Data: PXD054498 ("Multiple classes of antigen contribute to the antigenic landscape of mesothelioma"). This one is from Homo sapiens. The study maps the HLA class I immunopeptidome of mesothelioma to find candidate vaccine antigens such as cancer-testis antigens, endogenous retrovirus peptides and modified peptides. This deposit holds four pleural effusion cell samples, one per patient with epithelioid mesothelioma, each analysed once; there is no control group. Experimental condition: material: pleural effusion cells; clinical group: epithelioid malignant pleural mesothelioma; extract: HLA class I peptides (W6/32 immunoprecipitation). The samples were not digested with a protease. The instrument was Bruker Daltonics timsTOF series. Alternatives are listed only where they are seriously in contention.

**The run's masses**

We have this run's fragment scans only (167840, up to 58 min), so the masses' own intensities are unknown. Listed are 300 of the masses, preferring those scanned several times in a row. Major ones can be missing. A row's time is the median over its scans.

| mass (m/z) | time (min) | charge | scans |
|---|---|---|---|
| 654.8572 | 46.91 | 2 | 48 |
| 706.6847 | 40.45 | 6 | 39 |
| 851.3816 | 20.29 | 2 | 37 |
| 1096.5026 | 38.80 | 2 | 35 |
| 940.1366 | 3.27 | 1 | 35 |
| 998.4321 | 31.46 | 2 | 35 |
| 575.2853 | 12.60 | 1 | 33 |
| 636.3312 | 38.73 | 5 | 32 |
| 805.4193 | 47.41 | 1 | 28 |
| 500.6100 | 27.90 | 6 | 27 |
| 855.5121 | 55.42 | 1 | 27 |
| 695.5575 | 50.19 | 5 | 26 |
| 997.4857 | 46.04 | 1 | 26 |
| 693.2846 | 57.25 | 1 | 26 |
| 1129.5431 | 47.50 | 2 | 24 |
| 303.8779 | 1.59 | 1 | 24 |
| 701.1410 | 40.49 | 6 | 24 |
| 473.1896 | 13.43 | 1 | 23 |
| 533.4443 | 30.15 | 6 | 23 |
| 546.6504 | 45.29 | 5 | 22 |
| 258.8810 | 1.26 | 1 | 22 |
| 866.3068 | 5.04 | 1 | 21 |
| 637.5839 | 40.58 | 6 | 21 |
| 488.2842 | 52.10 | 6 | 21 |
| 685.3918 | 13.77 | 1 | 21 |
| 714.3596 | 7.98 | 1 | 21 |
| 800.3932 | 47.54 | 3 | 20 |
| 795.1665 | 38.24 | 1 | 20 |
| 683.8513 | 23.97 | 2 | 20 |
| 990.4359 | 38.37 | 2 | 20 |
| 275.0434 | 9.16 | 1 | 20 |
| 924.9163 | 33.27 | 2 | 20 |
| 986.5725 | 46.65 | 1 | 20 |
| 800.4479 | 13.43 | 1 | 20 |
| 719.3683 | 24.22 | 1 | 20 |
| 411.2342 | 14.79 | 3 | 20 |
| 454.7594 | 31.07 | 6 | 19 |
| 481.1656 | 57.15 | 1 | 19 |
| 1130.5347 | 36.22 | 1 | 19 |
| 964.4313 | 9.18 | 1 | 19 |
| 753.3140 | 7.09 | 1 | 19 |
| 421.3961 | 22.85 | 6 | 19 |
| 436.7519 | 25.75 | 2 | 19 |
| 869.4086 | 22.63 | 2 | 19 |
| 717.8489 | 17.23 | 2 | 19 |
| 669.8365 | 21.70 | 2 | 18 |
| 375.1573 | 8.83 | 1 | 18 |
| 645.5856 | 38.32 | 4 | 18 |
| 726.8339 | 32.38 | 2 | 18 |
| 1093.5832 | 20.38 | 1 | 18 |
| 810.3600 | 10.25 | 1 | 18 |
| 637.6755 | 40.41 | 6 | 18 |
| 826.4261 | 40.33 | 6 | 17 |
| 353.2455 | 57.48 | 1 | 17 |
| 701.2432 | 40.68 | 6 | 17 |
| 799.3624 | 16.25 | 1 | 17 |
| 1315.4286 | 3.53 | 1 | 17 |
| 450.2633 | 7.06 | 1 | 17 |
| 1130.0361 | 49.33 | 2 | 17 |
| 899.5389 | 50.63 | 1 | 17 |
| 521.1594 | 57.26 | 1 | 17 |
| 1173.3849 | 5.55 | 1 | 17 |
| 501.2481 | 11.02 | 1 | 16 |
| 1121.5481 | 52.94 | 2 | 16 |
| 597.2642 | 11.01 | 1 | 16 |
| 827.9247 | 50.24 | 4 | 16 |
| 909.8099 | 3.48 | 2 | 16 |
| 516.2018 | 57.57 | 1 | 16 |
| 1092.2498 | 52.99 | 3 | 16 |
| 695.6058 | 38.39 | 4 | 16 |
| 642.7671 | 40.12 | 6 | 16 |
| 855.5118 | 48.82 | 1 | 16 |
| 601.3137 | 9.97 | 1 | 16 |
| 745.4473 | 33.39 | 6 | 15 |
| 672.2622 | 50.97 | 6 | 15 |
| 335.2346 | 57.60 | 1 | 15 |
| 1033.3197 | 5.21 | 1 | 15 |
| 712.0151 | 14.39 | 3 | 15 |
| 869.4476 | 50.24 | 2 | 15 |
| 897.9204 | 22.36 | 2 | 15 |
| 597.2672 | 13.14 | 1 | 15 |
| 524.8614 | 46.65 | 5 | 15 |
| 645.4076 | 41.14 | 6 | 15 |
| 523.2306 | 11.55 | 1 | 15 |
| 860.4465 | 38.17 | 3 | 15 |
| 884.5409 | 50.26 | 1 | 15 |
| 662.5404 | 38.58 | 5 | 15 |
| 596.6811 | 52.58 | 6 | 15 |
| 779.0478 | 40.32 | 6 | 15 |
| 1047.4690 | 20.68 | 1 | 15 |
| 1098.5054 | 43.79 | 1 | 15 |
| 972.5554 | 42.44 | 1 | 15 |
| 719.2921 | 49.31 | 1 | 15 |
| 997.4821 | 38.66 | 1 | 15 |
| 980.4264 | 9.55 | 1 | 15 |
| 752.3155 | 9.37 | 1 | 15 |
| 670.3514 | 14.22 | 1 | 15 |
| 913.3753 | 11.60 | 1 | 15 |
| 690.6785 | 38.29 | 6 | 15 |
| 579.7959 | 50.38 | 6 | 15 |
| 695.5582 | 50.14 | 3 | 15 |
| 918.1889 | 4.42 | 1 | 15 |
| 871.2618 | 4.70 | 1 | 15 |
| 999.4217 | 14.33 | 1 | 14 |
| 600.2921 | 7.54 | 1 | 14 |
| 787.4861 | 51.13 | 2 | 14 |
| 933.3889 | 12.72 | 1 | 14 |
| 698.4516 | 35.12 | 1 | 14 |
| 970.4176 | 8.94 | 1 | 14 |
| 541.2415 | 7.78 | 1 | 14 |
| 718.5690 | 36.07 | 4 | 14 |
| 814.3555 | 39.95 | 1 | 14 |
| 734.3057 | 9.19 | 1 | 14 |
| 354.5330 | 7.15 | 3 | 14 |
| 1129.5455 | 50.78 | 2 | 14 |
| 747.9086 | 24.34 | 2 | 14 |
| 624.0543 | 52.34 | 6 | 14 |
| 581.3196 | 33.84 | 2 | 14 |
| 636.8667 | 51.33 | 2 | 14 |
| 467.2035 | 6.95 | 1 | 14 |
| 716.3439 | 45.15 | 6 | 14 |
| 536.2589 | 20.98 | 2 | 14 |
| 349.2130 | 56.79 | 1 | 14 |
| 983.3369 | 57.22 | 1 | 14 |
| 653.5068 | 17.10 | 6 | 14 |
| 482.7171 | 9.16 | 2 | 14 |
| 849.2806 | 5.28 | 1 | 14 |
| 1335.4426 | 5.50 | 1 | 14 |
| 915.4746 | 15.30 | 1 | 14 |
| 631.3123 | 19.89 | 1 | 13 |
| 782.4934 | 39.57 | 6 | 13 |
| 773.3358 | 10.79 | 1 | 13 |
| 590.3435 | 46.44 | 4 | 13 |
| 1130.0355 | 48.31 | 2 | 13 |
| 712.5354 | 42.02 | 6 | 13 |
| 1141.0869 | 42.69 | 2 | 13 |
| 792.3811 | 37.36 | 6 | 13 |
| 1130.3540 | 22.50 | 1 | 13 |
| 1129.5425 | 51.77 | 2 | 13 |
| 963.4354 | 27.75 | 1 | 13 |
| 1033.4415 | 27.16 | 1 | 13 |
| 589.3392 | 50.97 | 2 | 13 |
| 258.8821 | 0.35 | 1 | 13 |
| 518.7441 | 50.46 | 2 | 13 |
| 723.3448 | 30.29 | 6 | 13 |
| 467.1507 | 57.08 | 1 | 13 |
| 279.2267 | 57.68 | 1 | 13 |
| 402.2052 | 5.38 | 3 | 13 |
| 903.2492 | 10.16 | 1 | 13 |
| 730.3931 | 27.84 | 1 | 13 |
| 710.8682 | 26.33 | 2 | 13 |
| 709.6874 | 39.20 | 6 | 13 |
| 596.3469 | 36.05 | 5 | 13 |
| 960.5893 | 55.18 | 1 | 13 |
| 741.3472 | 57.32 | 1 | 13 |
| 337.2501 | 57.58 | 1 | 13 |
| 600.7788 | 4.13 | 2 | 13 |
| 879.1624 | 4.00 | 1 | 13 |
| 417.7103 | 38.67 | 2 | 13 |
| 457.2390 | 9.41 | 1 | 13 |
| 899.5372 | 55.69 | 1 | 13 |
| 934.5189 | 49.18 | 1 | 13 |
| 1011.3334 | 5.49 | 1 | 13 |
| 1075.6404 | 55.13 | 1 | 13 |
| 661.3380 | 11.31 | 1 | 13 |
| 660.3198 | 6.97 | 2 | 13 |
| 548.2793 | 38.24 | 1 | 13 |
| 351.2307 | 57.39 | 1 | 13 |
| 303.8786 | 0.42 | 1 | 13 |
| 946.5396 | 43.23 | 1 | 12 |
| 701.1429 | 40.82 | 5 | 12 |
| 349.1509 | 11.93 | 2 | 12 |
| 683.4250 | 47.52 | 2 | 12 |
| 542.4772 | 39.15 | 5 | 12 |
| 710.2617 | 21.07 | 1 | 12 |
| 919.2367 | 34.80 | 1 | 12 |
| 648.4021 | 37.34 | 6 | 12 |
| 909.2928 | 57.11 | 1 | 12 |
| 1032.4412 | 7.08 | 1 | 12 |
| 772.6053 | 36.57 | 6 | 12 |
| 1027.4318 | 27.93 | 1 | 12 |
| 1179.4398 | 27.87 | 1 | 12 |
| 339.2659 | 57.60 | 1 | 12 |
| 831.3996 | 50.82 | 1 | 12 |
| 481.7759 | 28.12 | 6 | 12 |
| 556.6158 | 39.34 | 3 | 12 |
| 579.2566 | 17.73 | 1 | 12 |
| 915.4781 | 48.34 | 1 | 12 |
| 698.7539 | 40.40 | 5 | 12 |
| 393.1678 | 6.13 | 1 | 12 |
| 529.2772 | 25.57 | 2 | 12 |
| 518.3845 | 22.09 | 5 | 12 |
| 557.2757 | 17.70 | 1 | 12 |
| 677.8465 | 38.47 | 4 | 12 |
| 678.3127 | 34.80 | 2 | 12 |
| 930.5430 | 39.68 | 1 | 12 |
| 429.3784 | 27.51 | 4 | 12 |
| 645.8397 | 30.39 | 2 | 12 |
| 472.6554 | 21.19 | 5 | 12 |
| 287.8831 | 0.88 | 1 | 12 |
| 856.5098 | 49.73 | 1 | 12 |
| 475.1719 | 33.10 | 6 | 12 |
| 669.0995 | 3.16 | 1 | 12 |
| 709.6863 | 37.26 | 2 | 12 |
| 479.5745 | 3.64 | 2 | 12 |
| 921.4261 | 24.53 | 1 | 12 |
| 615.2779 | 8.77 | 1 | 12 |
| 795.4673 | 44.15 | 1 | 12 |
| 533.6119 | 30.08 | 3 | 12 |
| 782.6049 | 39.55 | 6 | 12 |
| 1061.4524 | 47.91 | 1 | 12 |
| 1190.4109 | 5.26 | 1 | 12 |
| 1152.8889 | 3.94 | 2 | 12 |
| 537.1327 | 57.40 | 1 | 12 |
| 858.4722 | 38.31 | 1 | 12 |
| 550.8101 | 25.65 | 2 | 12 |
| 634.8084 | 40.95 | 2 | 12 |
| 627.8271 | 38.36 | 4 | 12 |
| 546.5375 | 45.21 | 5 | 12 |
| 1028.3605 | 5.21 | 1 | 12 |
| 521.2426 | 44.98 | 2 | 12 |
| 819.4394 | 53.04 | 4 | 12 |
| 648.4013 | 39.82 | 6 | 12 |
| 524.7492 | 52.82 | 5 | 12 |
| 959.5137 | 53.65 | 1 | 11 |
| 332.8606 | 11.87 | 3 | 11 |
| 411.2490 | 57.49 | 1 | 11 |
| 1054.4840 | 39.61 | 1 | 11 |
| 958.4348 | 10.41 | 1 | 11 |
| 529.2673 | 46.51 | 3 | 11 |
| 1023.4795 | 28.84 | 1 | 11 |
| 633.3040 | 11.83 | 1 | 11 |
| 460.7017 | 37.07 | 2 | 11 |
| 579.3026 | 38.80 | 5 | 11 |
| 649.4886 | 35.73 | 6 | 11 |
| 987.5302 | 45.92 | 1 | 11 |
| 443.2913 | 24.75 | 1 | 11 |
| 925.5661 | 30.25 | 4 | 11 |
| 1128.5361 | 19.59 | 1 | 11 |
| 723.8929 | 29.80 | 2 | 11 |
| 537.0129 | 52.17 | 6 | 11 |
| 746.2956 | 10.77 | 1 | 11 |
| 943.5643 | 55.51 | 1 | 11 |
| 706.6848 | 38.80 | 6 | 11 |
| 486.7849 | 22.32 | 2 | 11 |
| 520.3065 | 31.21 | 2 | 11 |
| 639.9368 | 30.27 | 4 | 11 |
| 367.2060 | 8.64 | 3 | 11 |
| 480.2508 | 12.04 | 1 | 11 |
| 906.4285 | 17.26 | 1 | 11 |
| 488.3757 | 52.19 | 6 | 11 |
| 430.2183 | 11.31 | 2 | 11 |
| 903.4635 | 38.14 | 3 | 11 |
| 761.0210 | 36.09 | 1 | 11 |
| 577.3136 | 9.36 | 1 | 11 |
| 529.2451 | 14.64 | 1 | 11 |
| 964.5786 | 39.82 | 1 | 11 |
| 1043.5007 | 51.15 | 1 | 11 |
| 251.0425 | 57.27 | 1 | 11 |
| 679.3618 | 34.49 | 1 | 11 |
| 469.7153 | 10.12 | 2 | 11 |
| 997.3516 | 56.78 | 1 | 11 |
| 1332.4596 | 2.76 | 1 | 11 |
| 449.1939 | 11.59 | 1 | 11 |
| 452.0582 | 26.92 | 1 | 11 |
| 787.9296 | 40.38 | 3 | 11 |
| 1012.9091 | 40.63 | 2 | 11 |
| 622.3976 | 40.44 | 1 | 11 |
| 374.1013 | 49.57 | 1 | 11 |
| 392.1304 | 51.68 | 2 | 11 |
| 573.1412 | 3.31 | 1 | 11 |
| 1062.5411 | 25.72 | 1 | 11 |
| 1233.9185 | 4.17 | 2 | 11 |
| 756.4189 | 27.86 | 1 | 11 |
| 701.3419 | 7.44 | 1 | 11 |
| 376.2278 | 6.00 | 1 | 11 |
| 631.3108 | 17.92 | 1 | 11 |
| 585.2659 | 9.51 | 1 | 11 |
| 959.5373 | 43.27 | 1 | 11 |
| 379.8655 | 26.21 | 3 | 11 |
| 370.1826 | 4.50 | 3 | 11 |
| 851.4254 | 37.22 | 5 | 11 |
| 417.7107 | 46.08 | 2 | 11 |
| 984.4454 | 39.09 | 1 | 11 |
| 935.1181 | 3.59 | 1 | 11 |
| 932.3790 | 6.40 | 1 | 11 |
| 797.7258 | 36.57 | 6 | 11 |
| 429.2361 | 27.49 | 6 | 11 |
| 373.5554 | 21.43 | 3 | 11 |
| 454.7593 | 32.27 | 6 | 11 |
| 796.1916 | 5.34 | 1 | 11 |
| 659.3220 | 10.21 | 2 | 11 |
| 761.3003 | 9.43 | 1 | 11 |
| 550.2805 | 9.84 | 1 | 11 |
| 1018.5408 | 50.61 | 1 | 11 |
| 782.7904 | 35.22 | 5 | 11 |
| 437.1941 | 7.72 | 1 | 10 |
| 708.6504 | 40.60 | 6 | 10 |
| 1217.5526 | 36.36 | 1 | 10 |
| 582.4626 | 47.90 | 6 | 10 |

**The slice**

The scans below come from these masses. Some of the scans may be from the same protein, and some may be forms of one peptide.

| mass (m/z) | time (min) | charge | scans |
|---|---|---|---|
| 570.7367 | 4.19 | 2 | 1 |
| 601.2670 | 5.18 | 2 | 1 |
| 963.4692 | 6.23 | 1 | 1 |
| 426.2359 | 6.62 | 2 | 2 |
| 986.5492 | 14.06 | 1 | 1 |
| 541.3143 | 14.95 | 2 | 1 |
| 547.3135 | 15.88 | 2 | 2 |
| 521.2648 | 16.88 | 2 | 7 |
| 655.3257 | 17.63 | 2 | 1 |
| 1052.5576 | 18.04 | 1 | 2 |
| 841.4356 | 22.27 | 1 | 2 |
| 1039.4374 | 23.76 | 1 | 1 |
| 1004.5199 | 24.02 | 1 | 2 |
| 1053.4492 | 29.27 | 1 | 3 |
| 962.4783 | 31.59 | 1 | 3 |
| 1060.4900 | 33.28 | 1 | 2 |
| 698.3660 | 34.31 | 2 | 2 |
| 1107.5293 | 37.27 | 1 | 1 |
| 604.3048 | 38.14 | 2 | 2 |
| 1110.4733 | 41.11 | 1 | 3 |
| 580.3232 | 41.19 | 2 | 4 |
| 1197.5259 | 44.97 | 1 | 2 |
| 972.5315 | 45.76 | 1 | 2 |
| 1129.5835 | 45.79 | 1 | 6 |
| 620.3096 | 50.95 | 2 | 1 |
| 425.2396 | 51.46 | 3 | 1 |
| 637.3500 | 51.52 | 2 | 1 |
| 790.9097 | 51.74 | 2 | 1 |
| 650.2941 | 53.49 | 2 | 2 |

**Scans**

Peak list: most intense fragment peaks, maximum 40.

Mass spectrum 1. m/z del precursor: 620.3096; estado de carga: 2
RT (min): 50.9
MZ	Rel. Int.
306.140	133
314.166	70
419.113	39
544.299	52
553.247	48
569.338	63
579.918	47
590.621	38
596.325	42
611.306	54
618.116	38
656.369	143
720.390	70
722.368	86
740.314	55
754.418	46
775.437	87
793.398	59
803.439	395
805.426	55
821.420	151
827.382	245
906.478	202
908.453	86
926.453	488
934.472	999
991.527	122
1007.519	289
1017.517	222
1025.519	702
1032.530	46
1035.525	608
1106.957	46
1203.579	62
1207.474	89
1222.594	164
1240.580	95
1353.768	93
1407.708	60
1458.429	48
Rank 1: DVVVRSFMTW (confident, 99%)
Protein: Mediator of RNA polymerase II transcription subunit 27 (MED27, Q6P2C8)
Fragment ions: b8 934.472, y8 1025.519, b9 1035.525, y7 926.453, b7 803.439, y8-H2O 1007.519, y6 827.382, b9-H2O 1017.517, a8 906.478, b6 656.369, y2 306.140, a7 775.437, b3 314.166, b5 569.338, p-H2O++ 611.306

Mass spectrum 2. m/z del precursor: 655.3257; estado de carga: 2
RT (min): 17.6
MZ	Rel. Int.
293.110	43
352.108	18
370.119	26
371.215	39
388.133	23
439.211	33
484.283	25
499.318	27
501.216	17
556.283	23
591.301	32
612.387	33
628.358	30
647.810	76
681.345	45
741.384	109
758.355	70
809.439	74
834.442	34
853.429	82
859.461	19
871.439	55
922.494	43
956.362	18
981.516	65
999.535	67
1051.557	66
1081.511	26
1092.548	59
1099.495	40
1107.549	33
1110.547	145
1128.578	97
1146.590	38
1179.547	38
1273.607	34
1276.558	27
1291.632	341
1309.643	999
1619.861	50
Rank 1: EEELKELKEY (confident, 99%)
Protein: PSME3-interacting protein (PSME3IP1, Q9GZU8)
Fragment ions: p 1309.643, b9 1128.578, b7-H2O 853.429, y6 809.439, b6 758.355, b8 999.535, y8 1051.557, b8-H2O 981.516, b7 871.439, y5 681.345, y2-H2O 293.110, int KELK 499.318, b3-H2O 370.119, b9-NH3++ 556.283, b3 388.133, b4 501.216

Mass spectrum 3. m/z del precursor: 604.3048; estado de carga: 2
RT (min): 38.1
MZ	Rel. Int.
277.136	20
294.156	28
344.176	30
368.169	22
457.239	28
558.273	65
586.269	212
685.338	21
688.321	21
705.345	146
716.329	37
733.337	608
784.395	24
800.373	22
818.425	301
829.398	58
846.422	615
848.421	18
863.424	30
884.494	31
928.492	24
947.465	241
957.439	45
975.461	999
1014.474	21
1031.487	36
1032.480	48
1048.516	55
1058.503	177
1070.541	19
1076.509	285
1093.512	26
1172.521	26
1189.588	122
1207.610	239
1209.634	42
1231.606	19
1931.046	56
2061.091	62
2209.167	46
Rank 1: HRYEFLETL (confident, 99%)
Protein: NUAK family SNF1-like kinase 2 (NUAK2, Q9H093)
Fragment ions: b7 975.461, b6 846.422, b5 733.337, a6 818.425, b8 1076.509, a7 947.465, p 1207.610, b4 586.269, b8-H2O 1058.503, a5 705.345, a4 558.273, b6-NH3 829.398, a8 1048.516, y3-H2O 344.176, b2-NH3 277.136, y8 1070.541

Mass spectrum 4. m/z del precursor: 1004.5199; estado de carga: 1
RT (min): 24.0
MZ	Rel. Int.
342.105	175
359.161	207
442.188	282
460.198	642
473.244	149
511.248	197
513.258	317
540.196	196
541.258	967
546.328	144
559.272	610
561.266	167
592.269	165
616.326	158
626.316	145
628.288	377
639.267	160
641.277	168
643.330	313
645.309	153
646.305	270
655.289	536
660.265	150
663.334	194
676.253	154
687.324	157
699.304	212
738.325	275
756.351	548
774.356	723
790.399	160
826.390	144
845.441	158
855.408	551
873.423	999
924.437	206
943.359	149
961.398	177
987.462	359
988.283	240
Rank 1: TEQTVSQVL (confident, 99%)
Protein: Coatomer subunit zeta-1 (COPZ1, P61923)
Fragment ions: b8 873.423, b5-H2O 541.258, b7 774.356, b4 460.198, b5 559.272, b8-H2O 855.408, b7-H2O 756.351, b6-H2O 628.288, p-NH3 987.462, b4-H2O 442.188, b6 646.305, b3 359.161, a8 845.441

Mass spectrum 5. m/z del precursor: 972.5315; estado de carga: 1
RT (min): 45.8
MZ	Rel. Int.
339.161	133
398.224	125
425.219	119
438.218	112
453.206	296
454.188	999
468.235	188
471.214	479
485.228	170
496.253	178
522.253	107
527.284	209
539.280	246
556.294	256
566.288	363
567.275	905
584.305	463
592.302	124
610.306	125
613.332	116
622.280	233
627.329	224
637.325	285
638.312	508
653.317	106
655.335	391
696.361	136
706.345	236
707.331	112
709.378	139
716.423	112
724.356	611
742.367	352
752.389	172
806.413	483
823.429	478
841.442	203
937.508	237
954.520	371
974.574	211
Rank 1: QQVDLASVL (confident, 99%)
Protein: Proteasomal ubiquitin receptor ADRM1 (ADRM1, Q16186)
Fragment ions: b4-NH3 454.188, b5-NH3 567.275, b7-H2O 724.356, b6-NH3 638.312, b4 471.214, b8-H2O 823.429, b5 584.305, b6 655.335, p-H2O 954.520, b5-H2O 566.288, b7 742.367, b4-H2O 453.206, b6-H2O 637.325, b8 841.442, y7 716.423

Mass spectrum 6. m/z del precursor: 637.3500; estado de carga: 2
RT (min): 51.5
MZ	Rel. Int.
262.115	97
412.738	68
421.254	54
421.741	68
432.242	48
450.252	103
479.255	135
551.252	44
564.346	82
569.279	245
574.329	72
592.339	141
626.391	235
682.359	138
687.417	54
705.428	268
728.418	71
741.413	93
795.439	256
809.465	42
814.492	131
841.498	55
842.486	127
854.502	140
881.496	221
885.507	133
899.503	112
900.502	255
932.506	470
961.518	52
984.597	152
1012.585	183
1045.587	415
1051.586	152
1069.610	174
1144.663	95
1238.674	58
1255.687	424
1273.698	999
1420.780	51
Rank 1: EVLHILHGLGW (confident, 99%)
Protein: Zinc finger protein basonuclin-2 (BNC2, Q6ZN30)
Fragment ions: p 1273.698, y8 932.506, y9 1045.587, b6 705.428, y7 795.439, y5 569.279, b8-H2O 881.496, b9 1012.585, b10 1069.610, b10-H2O 1051.586, a9 984.597, b5 592.339, y6 682.359, b4 479.255, a7 814.492, b7 842.486, b8 899.503, b8++ 450.252, y2 262.115, y10 1144.663, a5 564.346, b5-H2O 574.329, b7++ 421.741, b7-H2O++ 412.738, b6-H2O 687.417, int ILHG 421.254

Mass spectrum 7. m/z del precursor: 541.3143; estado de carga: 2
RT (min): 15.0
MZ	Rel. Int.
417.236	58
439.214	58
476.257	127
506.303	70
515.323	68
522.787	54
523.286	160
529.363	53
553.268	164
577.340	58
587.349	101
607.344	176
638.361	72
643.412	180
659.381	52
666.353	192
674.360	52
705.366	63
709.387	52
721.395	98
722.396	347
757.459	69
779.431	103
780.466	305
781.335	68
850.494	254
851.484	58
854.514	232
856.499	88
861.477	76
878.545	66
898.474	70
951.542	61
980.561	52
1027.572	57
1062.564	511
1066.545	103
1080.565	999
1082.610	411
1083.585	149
Rank 1: TTVHNIIVGK (confident, 99%)
Protein: Oxysterol-binding protein 1 (OSBP, P22059)
Fragment ions: y7 780.466, b6 666.353, y6 643.412, b5 553.268, b7 779.431, b8-NH3 861.477, a6 638.361, b4 439.214, y5 529.363, y9 980.561

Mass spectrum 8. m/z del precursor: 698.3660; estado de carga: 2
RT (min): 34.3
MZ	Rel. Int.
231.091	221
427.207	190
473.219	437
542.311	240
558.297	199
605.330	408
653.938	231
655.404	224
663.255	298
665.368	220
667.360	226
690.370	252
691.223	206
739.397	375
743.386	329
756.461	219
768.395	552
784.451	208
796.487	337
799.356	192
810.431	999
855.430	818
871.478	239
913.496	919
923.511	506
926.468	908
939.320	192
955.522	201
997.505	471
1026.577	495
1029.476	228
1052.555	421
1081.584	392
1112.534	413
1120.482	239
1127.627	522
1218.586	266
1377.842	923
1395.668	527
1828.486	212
Rank 1: TEIELAKQITSY (confident, 99%)
Protein: T-complex protein 1 subunit theta (CCT8, P50990)
Fragment ions: y7 810.431, b8 913.496, b10 1127.627, y8 923.511, b9 1026.577, b4 473.219, y9 1052.555, y6 739.397

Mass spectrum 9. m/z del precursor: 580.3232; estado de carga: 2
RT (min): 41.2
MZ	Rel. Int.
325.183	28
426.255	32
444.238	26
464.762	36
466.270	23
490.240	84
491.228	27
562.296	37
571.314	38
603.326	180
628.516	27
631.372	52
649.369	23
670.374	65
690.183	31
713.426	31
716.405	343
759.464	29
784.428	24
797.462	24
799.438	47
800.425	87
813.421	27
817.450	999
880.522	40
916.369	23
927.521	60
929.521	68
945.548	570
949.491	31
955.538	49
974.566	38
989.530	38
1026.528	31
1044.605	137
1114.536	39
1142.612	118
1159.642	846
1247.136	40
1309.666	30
Rank 1: DVKTLLREW (confident, 99%)
Protein: DNA repair protein REV1 (REV1, Q9UBZ9)
Fragment ions: y6 817.450, p 1159.642, y7 945.548, y5 716.405, y4 603.326, y8 1044.605, y6-NH3 800.425, y3 490.240, y7-H2O 927.521, b8 955.538, y6-H2O 799.438, p-H2O++ 571.314, y7-NH3++ 464.762, b3-H2O 325.183, b4 444.238

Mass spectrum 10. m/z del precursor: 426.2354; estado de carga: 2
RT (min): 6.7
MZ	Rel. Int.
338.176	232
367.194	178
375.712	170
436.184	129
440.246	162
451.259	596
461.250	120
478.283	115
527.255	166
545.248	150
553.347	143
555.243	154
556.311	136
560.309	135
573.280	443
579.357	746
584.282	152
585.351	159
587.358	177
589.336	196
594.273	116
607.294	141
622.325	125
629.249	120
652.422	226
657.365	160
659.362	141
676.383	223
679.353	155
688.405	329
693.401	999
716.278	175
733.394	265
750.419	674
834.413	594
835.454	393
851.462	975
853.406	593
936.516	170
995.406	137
Rank 1: no reliable match

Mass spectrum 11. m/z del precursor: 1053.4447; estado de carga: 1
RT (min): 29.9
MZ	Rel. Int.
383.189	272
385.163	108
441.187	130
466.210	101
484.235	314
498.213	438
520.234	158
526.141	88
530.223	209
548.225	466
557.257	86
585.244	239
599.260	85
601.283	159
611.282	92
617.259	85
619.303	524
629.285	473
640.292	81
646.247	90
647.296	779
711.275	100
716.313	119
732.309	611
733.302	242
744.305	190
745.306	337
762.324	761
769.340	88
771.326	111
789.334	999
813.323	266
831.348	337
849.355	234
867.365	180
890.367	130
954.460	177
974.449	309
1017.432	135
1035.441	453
Rank 1: YTGPEVDSW (confident, 99%)
Protein: NUAK family SNF1-like kinase 2 (NUAK2, Q9H093)
Fragment ions: y7 789.334, b6 647.296, b7 762.324, y6 732.309, a6 619.303, b6-H2O 629.285, b5 548.225, p-H2O 1035.441, b8-H2O 831.348, int GPEV 383.189, y6 isotope 733.302, b8 849.355, b5-H2O 530.223, b7-H2O 744.305, a5 520.234, y8 890.367, int PEVD 441.187, y7-H2O 771.326, int TGPE 385.163, y5-H2O 617.259

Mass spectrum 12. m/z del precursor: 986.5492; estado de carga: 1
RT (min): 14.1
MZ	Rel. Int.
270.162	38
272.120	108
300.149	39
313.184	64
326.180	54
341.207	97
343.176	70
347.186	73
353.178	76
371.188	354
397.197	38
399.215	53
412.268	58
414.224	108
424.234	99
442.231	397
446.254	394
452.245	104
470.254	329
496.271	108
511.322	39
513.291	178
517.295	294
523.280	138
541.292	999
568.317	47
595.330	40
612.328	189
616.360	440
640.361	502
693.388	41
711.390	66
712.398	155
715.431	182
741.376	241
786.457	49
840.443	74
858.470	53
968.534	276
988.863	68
Rank 1: EAAVVAVAEK (confident, 99%)
Protein: Selenoprotein H (SELENOH, Q8IZQ5)
Fragment ions: b6 541.292, b7 640.361, y6 616.360, y4 446.254, b4 371.188, b5 470.254, y5 517.295, p-H2O 968.534, y7 715.431, a6 513.291, b6-H2O 523.280, b3 272.120, b5-H2O 452.245, b9 840.443, y3 347.186, b8 711.390, y8 786.457, b8-H2O 693.388, int VAE 300.149

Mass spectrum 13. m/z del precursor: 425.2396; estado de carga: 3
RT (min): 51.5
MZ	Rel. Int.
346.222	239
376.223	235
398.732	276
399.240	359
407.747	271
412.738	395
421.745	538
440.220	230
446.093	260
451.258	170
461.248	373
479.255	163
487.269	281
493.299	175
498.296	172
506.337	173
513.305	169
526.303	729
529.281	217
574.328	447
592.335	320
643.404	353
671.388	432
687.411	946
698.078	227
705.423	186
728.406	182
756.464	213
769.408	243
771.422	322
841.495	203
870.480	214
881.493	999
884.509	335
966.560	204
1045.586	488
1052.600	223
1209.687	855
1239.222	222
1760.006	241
The same neutral mass as scan 6, at another charge and at about the same time. The peaks in common include scan 6's b4, b5, b6, b7++ and y9.
Rank 1: EVLHILHGLGW (confident, 99%)
Protein: Zinc finger protein basonuclin-2 (BNC2, Q6ZN30)
Fragment ions: b8-H2O 881.493, b6-H2O 687.411, b10-H2O++ 526.303, b7++ 421.745, y9 1045.586, b5-H2O 574.328, b7-H2O++ 412.738, b4-H2O 461.248, b5 592.335, b6 705.423, a4 451.258, b4 479.255

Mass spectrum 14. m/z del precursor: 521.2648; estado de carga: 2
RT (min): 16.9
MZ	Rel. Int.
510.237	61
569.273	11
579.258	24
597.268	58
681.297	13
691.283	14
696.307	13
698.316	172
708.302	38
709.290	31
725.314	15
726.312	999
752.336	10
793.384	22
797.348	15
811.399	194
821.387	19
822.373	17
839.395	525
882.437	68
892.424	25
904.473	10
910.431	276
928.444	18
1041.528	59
Rank 1: HRTDSEIAL (confident, 98%)
Protein: Coatomer subunit zeta-1 (COPZ1, P61923)
Fragment ions: b6 726.312, b7 839.395, b8 910.431, a7 811.399, a6 698.316, a8 882.437, b4 510.237, p 1041.528, b5 597.268, b6-H2O 708.302, b6-NH3 709.290, b8-H2O 892.424, b5-H2O 579.258, b7-H2O 821.387, b7-NH3 822.373, a5 569.273, y8 904.473

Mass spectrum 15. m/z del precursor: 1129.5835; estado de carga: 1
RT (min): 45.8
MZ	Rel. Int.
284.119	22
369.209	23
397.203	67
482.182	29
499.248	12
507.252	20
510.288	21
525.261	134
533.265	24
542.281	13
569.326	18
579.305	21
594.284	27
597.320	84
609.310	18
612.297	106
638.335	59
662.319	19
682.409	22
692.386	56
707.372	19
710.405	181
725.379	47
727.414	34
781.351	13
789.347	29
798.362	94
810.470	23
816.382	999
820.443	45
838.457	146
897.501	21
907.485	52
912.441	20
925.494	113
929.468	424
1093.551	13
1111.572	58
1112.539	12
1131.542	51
Rank 1: TVLPGELQSW (confident, 99%)
Protein: Zinc finger protein 202 (ZNF202, O95125)
Fragment ions: y7 816.382, y8 929.468, b7 710.405, b8 838.457, int PGELQ 525.261, b9 925.494, int PGELQS 612.297, b6 597.320, int LPGE 397.203, p-H2O 1111.572, b7-H2O 692.386, b9-H2O 907.485, b8-H2O 820.443, y4 533.265, a8 810.470, int PGE 284.119, a7 682.409, a9 897.501, b6-H2O 579.305, y8-NH3 912.441, a6 569.326

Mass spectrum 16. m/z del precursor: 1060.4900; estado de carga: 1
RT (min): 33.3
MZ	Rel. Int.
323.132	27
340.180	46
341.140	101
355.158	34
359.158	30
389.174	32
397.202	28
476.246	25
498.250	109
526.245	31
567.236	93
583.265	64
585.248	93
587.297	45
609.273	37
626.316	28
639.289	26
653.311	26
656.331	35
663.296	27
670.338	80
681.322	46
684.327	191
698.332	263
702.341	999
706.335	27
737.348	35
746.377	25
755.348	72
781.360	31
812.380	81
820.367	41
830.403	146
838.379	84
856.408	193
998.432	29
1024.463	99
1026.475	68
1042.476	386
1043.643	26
Rank 1: ETQPELGTW (confident, 99%)
Protein: Syntaxin-18 (STX18, Q9P2W9)
Fragment ions: y6 702.341, p-H2O 1042.476, b6 698.332, b8 856.408, y6-H2O 684.327, y7 830.403, int PELGT 498.250, b5-H2O 567.236, b5 585.248, b8-H2O 838.379, y7-H2O 812.380, a6 670.338, b7 755.348, b6-NH3 681.322, int PEL 340.180, b7-H2O 737.348, int QPE 355.158, b3 359.158, int PELG 397.202, y4 476.246

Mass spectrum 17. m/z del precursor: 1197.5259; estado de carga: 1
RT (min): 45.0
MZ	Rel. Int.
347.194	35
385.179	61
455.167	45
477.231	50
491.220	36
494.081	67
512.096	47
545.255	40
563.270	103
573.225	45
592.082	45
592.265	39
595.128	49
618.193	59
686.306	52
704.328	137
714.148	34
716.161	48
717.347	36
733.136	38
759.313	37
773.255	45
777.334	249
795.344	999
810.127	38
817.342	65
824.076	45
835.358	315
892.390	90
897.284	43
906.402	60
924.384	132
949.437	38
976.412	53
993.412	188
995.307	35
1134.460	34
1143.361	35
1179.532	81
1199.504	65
Rank 1: TTAEPGFMGTW (confident, 99%)
Protein: Zinc finger protein basonuclin-2 (BNC2, Q6ZN30)
Fragment ions: y7 795.344, b8 835.358, y7-H2O 777.334, b10 993.412, b7 704.328, y8 924.384, b9 892.390, p-H2O 1179.532, b8-H2O 817.342, y8-H2O 906.402, b7-H2O 686.306

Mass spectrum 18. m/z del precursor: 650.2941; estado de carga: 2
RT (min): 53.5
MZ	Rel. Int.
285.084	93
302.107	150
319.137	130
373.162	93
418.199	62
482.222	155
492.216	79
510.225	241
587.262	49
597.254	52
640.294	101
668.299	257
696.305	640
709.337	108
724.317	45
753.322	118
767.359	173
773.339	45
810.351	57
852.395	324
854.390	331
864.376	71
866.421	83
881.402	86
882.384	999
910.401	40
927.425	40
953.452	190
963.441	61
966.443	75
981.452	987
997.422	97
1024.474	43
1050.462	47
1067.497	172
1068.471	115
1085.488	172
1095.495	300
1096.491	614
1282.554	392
Rank 1: DVASHWWVNW (confident, 99%)
Protein: NUAK family SNF1-like kinase 2 (NUAK2, Q9H093)
Fragment ions: b7 882.384, b8 981.452, b6 696.305, a7 854.390, b9 1095.495, b5 510.225, a8 953.452, y8 1085.488, a9 1067.497, b8-H2O++ 482.222, y2-NH3 302.107, y2 319.137, y8-NH3 1068.471, y7-NH3 997.422, int WW 373.162, b5-H2O 492.216, b7-H2O 864.376, y3 418.199, b8-H2O 963.441, int SHWW 597.254, y4-NH3 587.262, y5-NH3 773.339, y6-NH3 910.401, y6 927.425

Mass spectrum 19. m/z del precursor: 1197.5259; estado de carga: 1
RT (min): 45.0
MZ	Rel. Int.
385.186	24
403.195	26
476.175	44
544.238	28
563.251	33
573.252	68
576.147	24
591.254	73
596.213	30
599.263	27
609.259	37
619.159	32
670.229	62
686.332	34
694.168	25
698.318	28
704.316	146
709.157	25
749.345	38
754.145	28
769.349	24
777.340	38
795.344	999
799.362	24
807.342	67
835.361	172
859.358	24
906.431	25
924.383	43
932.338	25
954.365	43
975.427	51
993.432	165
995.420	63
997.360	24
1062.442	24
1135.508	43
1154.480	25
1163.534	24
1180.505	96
Same precursor as scan 17 and at about the same time. Shared peaks include that scan's b7, b8, b10, y7 and y8.
Rank 1: TTAEPGFMGTW (confident, 99%)
Protein: Zinc finger protein basonuclin-2 (BNC2, Q6ZN30)
Fragment ions: y7 795.344, b8 835.361, b10 993.432, b7 704.316, p-NH3 1180.505, int PGFMGT 591.254, y9 995.420, b10-H2O 975.427, y8 924.383, y7-H2O 777.340

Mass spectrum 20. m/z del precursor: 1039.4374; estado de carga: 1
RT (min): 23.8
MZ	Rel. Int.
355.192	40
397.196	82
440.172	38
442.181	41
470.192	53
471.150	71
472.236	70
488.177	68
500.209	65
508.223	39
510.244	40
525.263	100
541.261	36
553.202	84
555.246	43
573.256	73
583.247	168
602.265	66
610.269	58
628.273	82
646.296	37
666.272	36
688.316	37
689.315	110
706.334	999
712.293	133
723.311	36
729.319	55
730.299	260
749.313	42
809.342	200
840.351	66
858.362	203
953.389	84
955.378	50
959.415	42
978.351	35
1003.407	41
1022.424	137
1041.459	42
Rank 1: ETCPGLEQY (confident, 99%)
Protein: T-complex protein 1 subunit theta (CCT8, P50990)
Fragment ions: y6 706.334, b7 730.299, b8 858.362, y7 809.342, b6-H2O 583.247, b7-H2O 712.293, int PGLEQ 525.263, b5 488.177, b8-H2O 840.351

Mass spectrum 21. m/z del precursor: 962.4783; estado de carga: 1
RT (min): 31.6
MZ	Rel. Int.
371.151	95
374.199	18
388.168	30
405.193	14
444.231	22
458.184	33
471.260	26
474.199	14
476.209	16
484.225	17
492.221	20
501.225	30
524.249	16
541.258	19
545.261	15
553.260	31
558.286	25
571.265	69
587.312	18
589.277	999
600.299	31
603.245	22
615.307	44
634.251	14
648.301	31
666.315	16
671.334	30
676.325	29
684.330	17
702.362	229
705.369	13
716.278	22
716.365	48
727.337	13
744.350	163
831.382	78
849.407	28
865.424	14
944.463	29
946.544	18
Rank 1: PYLPSGESL (confident, 99%)
Protein: Proteasomal ubiquitin receptor ADRM1 (ADRM1, Q16186)
Fragment ions: y6 589.277, y7 702.362, b7 744.350, int PSGE 371.151, b8 831.382, y6-H2O 571.265, b6 615.307, int PSGES 458.184, p-H2O 944.463, b4 471.260, b5 558.286, y5 492.221, b3 374.199, a6 587.312, y4 405.193, y8 865.424

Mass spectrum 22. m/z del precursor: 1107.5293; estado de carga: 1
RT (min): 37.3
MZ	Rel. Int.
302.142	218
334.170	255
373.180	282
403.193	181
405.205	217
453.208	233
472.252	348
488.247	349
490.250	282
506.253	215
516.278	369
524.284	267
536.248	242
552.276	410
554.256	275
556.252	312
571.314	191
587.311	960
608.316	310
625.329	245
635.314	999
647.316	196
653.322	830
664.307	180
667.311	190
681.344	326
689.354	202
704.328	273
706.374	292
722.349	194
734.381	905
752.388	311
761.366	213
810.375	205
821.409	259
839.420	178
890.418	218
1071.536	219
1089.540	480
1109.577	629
Rank 1: YVAAFTVSSY (confident, 99%)
Protein: Oxysterol-binding protein 1 (OSBP, P22059)
Fragment ions: b6-H2O 635.314, b7-H2O 734.381, b6 653.322, b5 552.276, y5 556.252, b7 752.388, a5 524.284, b8-H2O 821.409, b3 334.170, a6 625.329, b4 405.205, b8 839.420

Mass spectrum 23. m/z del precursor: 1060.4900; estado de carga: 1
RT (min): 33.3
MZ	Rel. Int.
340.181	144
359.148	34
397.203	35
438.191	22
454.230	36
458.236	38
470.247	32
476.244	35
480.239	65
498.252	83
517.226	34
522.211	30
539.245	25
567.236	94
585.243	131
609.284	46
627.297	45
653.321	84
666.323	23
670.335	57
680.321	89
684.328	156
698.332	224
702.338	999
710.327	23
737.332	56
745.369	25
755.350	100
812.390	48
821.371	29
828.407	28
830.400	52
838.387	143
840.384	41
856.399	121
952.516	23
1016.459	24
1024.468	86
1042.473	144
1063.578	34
Same precursor as scan 16 and at about the same time. The peaks in common include that scan's b3, b5, b6, b7, b8, y4, y6 and y7.
Rank 1: ETQPELGTW (confident, 99%)
Protein: Syntaxin-18 (STX18, Q9P2W9)
Fragment ions: y6 702.338, b6 698.332, y6-H2O 684.328, p-H2O 1042.473, int PEL 340.181, b8-H2O 838.387, b5 585.243, b8 856.399, b7 755.350, b5-H2O 567.236, b6-H2O 680.321, int PELGT 498.252, a6 670.335, b7-H2O 737.332, y7 830.400, y7-H2O 812.390, y4-H2O 458.236, int PELG 397.203, y4 476.244, b3 359.148, a8 828.407, b4-H2O 438.191

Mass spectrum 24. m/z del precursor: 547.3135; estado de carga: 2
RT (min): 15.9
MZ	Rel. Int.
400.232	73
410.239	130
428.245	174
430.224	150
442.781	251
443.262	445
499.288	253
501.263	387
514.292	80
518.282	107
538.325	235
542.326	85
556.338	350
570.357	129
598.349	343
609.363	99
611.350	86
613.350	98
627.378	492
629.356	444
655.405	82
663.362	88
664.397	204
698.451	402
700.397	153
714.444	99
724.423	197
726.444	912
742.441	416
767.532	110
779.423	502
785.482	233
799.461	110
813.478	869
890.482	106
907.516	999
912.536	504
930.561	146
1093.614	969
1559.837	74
Rank 1: SVKDAKIAVY (confident, 99%)
Protein: T-complex protein 1 subunit theta (CCT8, P50990)
Fragment ions: y8 907.516, p 1093.614, b8 813.478, b9 912.536, y7 779.423, int KDAK 443.262, b6 629.356, b7 742.441, b5 501.263, a8 785.482, y6 664.397, b7-H2O 724.423, int DAKI 428.245, b4 430.224, y8-NH3 890.482, a7 714.444, b6-H2O 611.350

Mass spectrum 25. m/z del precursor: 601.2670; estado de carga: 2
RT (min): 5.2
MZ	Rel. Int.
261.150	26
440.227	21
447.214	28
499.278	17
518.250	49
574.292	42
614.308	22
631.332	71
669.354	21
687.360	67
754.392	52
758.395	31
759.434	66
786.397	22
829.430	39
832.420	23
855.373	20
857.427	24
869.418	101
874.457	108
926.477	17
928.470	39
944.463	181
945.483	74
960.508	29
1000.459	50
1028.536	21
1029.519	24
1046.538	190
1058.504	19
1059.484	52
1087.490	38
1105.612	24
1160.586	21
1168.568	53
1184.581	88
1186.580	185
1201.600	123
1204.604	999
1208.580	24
Rank 1: NSMDSNIHQR (probable, 90%)
Protein: Neogenin (NEO1, Q92859)
Fragment ions: y7 869.418, y6 754.392, y8 1000.459, y9 1087.490

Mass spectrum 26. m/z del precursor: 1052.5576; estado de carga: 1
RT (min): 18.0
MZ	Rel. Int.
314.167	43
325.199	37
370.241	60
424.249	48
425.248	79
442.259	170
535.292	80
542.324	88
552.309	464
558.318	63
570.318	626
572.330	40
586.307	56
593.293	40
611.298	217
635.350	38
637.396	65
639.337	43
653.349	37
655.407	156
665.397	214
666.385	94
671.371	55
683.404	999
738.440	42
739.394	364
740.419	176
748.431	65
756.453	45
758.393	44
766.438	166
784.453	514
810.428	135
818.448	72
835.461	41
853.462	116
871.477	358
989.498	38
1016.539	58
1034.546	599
Compared with scan 8, the neutral mass is about 343.17 Da lighter. The peaks in common include scan 8's y6 and y7. Moved by the same mass: that scan's b8 to 570.318 (b5 here), b9 to 683.404 (b6 here), b10 to 784.453 (b7 here).
Rank 1: ELAKQITSY (confident, 99%)
Protein: T-complex protein 1 subunit theta (CCT8, P50990)
Fragment ions: b6 683.404, b5 570.318, p-H2O 1034.546, b7 784.453, b5-H2O 552.309, y6 739.394, b8 871.477, y5 611.298, b6-H2O 665.397, b4 442.259, b7-H2O 766.438, a6 655.407, y7 810.428, b8-H2O 853.462, b6-NH3 666.385, a5 542.324, int KQI 370.241, b4-H2O 424.249, a7 756.453, b3 314.167, y5-H2O 593.293

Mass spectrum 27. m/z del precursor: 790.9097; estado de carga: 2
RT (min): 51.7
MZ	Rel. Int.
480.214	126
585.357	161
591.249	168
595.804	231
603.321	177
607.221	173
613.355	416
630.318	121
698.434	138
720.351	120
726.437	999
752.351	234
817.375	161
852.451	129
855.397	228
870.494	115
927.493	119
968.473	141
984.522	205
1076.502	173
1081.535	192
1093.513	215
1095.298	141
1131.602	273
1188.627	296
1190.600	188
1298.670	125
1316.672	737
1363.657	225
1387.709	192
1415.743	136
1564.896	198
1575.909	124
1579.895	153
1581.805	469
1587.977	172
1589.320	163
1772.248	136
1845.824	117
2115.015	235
Rank 1: KEIELIGSGGFGQVF (confident, 99%)
Protein: Interferon-induced, double-stranded RNA-activated protein kinase (EIF2AK2, P19525)
Fragment ions: b6 726.437, b13 1316.672, b5 613.355, b12 1188.627, b11 1131.602, y9 855.397, b10 984.522, y11 1081.535, a5 585.357, y10 968.473, a6 698.434, b14 1415.743, b8-H2O 852.451, b13-H2O 1298.670, b9 927.493, b8 870.494

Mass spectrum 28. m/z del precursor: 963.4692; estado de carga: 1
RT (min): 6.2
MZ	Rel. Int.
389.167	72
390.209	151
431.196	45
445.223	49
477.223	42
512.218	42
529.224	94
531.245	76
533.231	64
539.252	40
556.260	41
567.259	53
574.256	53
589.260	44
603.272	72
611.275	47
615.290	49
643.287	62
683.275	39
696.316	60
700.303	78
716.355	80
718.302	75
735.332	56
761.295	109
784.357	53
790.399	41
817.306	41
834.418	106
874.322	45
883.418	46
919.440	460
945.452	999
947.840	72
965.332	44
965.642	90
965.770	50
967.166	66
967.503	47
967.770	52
Rank 1: ETITESAGR (likely, 70%); ETLTETNR (unlikely, 20%)
The evidence is split between these peptides.
Protein: Calcium load-activated calcium channel (TMCO1, Q9UM00), if the peptide is right
Fragment ions, taking the likeliest candidate: p-H2O 945.452, y4 390.209, y8 834.418, y7-NH3 716.355, y6-NH3 603.272, int TESA 389.167, b6-H2O 643.287, b5 574.256, b4 445.223, b5-H2O 556.260

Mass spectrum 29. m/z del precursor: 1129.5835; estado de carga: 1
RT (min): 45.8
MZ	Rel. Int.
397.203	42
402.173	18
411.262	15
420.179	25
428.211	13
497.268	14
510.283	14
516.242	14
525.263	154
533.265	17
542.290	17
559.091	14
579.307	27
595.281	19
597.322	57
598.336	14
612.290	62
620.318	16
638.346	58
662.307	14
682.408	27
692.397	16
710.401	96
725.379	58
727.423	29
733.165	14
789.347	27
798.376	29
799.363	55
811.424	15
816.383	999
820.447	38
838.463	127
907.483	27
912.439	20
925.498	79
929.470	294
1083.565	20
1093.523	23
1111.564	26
The same precursor as scan 15 and at about the same time. The peaks in common include that scan's b6, b7, b8, b9, y4, y7 and y8.
Rank 1: TVLPGELQSW (confident, 99%)
Protein: Zinc finger protein 202 (ZNF202, O95125)
Fragment ions: y7 816.383, y8 929.470, int PGELQ 525.263, b8 838.463, b7 710.401, b9 925.498, int PGELQS 612.290, b6 597.322, y7-NH3 799.363, int LPGE 397.203, b8-H2O 820.447, y7-H2O 798.376, a7 682.408, b6-H2O 579.307, b9-H2O 907.483, p-H2O 1111.564, y3 420.179, y8-NH3 912.439, y3-H2O 402.173, y4 533.265, b7-H2O 692.397, b4 411.262, y5 662.307, int GELQ 428.211

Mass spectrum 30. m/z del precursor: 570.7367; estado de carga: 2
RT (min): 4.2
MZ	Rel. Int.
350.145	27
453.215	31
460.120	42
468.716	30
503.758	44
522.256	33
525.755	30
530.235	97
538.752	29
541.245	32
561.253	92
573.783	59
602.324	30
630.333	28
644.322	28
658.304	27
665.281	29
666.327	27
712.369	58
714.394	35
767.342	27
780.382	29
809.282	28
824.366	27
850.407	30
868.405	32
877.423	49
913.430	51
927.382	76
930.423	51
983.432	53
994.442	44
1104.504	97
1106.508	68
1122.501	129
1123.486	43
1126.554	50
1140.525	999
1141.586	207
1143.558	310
Rank 1: no peptide assigned

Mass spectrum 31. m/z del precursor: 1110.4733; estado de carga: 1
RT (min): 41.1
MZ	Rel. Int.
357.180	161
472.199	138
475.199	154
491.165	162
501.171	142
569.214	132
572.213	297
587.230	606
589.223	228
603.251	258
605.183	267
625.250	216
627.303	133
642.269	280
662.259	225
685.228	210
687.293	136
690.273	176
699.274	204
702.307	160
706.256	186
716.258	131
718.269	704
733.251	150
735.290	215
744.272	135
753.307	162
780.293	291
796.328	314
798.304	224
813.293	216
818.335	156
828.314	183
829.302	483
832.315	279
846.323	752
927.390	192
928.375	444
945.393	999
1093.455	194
Rank 1: NEIDDMQVF (confident, 99%)
Protein: Disheveled-associated activator of morphogenesis 2 (DAAM2, Q86T65)
Fragment ions: b8 945.393, b7 846.323, b6 718.269, b5 587.230, b7-NH3 829.302, b8-NH3 928.375, p-NH3 1093.455, b8-H2O 927.390, b7-H2O 828.314, a6 690.273, b3 357.180, a7 818.335, b4 472.199, b5-H2O 569.214

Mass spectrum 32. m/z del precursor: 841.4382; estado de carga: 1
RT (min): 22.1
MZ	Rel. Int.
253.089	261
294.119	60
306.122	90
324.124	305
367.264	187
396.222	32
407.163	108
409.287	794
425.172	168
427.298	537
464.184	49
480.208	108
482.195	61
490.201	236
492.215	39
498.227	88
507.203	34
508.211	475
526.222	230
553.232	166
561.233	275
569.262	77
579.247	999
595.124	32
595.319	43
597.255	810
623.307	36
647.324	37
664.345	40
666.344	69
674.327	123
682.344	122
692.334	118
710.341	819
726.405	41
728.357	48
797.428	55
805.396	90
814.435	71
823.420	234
Rank 1: DHATTALL (confident, 98%)
Protein: Mediator of RNA polymerase II transcription subunit 27 (MED27, Q6P2C8)
Fragment ions: b6-H2O 579.247, b7 710.341, b6 597.255, b5-H2O 508.211, b3 324.124, b2 253.089, p-H2O 823.420, b5 526.222, b4 425.172, a7 682.344, b7-H2O 692.334, b4-H2O 407.163, a5 498.227, a6 569.262, y7 726.405

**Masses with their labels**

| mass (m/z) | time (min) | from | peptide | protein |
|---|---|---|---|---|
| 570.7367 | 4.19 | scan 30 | unassigned | - |
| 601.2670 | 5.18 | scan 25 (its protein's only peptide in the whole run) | NSMDSNIHQR | NEO1 (rests on one peptide) |
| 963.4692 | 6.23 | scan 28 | ETITESAGR (uncertain) | TMCO1, if the peptide is right |
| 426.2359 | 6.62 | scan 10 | unassigned | - |
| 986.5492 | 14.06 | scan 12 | EAAVVAVAEK | SELENOH |
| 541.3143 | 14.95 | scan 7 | TTVHNIIVGK | OSBP |
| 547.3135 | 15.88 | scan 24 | SVKDAKIAVY | CCT8 |
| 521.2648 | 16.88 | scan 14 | HRTDSEIAL | COPZ1 |
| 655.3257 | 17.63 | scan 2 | EEELKELKEY | PSME3IP1 |
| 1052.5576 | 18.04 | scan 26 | ELAKQITSY | CCT8 |
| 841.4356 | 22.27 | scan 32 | DHATTALL | MED27 |
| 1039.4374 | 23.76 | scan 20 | ETCPGLEQY | CCT8 |
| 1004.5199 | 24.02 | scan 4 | TEQTVSQVL | COPZ1 |
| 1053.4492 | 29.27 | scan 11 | YTGPEVDSW | NUAK2 |
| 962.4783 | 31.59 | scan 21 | PYLPSGESL | ADRM1 |
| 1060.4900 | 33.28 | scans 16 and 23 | ETQPELGTW | STX18 |
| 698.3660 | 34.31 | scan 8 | TEIELAKQITSY | CCT8 |
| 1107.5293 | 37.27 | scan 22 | YVAAFTVSSY | OSBP |
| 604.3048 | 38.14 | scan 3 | HRYEFLETL | NUAK2 |
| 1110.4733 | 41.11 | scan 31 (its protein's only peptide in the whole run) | NEIDDMQVF | DAAM2 (rests on one peptide) |
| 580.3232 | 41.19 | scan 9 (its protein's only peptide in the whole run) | DVKTLLREW | REV1 (rests on one peptide) |
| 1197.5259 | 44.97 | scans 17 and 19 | TTAEPGFMGTW | BNC2 |
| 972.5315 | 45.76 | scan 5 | QQVDLASVL | ADRM1 |
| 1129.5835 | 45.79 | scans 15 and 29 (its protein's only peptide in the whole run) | TVLPGELQSW | ZNF202 (rests on one peptide) |
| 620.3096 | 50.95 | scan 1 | DVVVRSFMTW | MED27 |
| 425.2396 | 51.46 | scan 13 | EVLHILHGLGW | BNC2 |
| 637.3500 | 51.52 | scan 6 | EVLHILHGLGW | BNC2 |
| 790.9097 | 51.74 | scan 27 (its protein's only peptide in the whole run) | KEIELIGSGGFGQVF | EIF2AK2 (rests on one peptide) |
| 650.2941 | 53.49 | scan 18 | DVASHWWVNW | NUAK2 |

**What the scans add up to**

- Scans 1 and 32: 2 peptides of Mediator of RNA polymerase II transcription subunit 27 (MED27, Q6P2C8). These scans cover residues 244-251 and 260-269 of its 311 residues.
- Scans 3, 11 and 18: 3 peptides of NUAK family SNF1-like kinase 2 (NUAK2, Q9H093). These scans cover residues 51-59, 226-234 and 296-305 of its 628 residues.
- Scans 4 and 14: 2 peptides of Coatomer subunit zeta-1 (COPZ1, P61923). These scans cover residues 53-61 and 156-164 of its 177 residues.
- Scans 5 and 21: 2 peptides of Proteasomal ubiquitin receptor ADRM1 (ADRM1, Q16186). These scans cover residues 284-292 and 312-320 of its 407 residues.
- Scans 6, 13, 17 and 19: 2 peptides of Zinc finger protein basonuclin-2 (BNC2, Q6ZN30). These scans cover residues 86-96 and 201-211 of its 1099 residues.
- Scans 7 and 22: 2 peptides of Oxysterol-binding protein 1 (OSBP, P22059). These scans cover residues 475-484 and 580-589 of its 807 residues.
- Scans 8, 20, 24 and 26: 4 peptides of T-complex protein 1 subunit theta (CCT8, P50990). These scans cover residues 233-242, 415-426 and 428-436 of its 548 residues.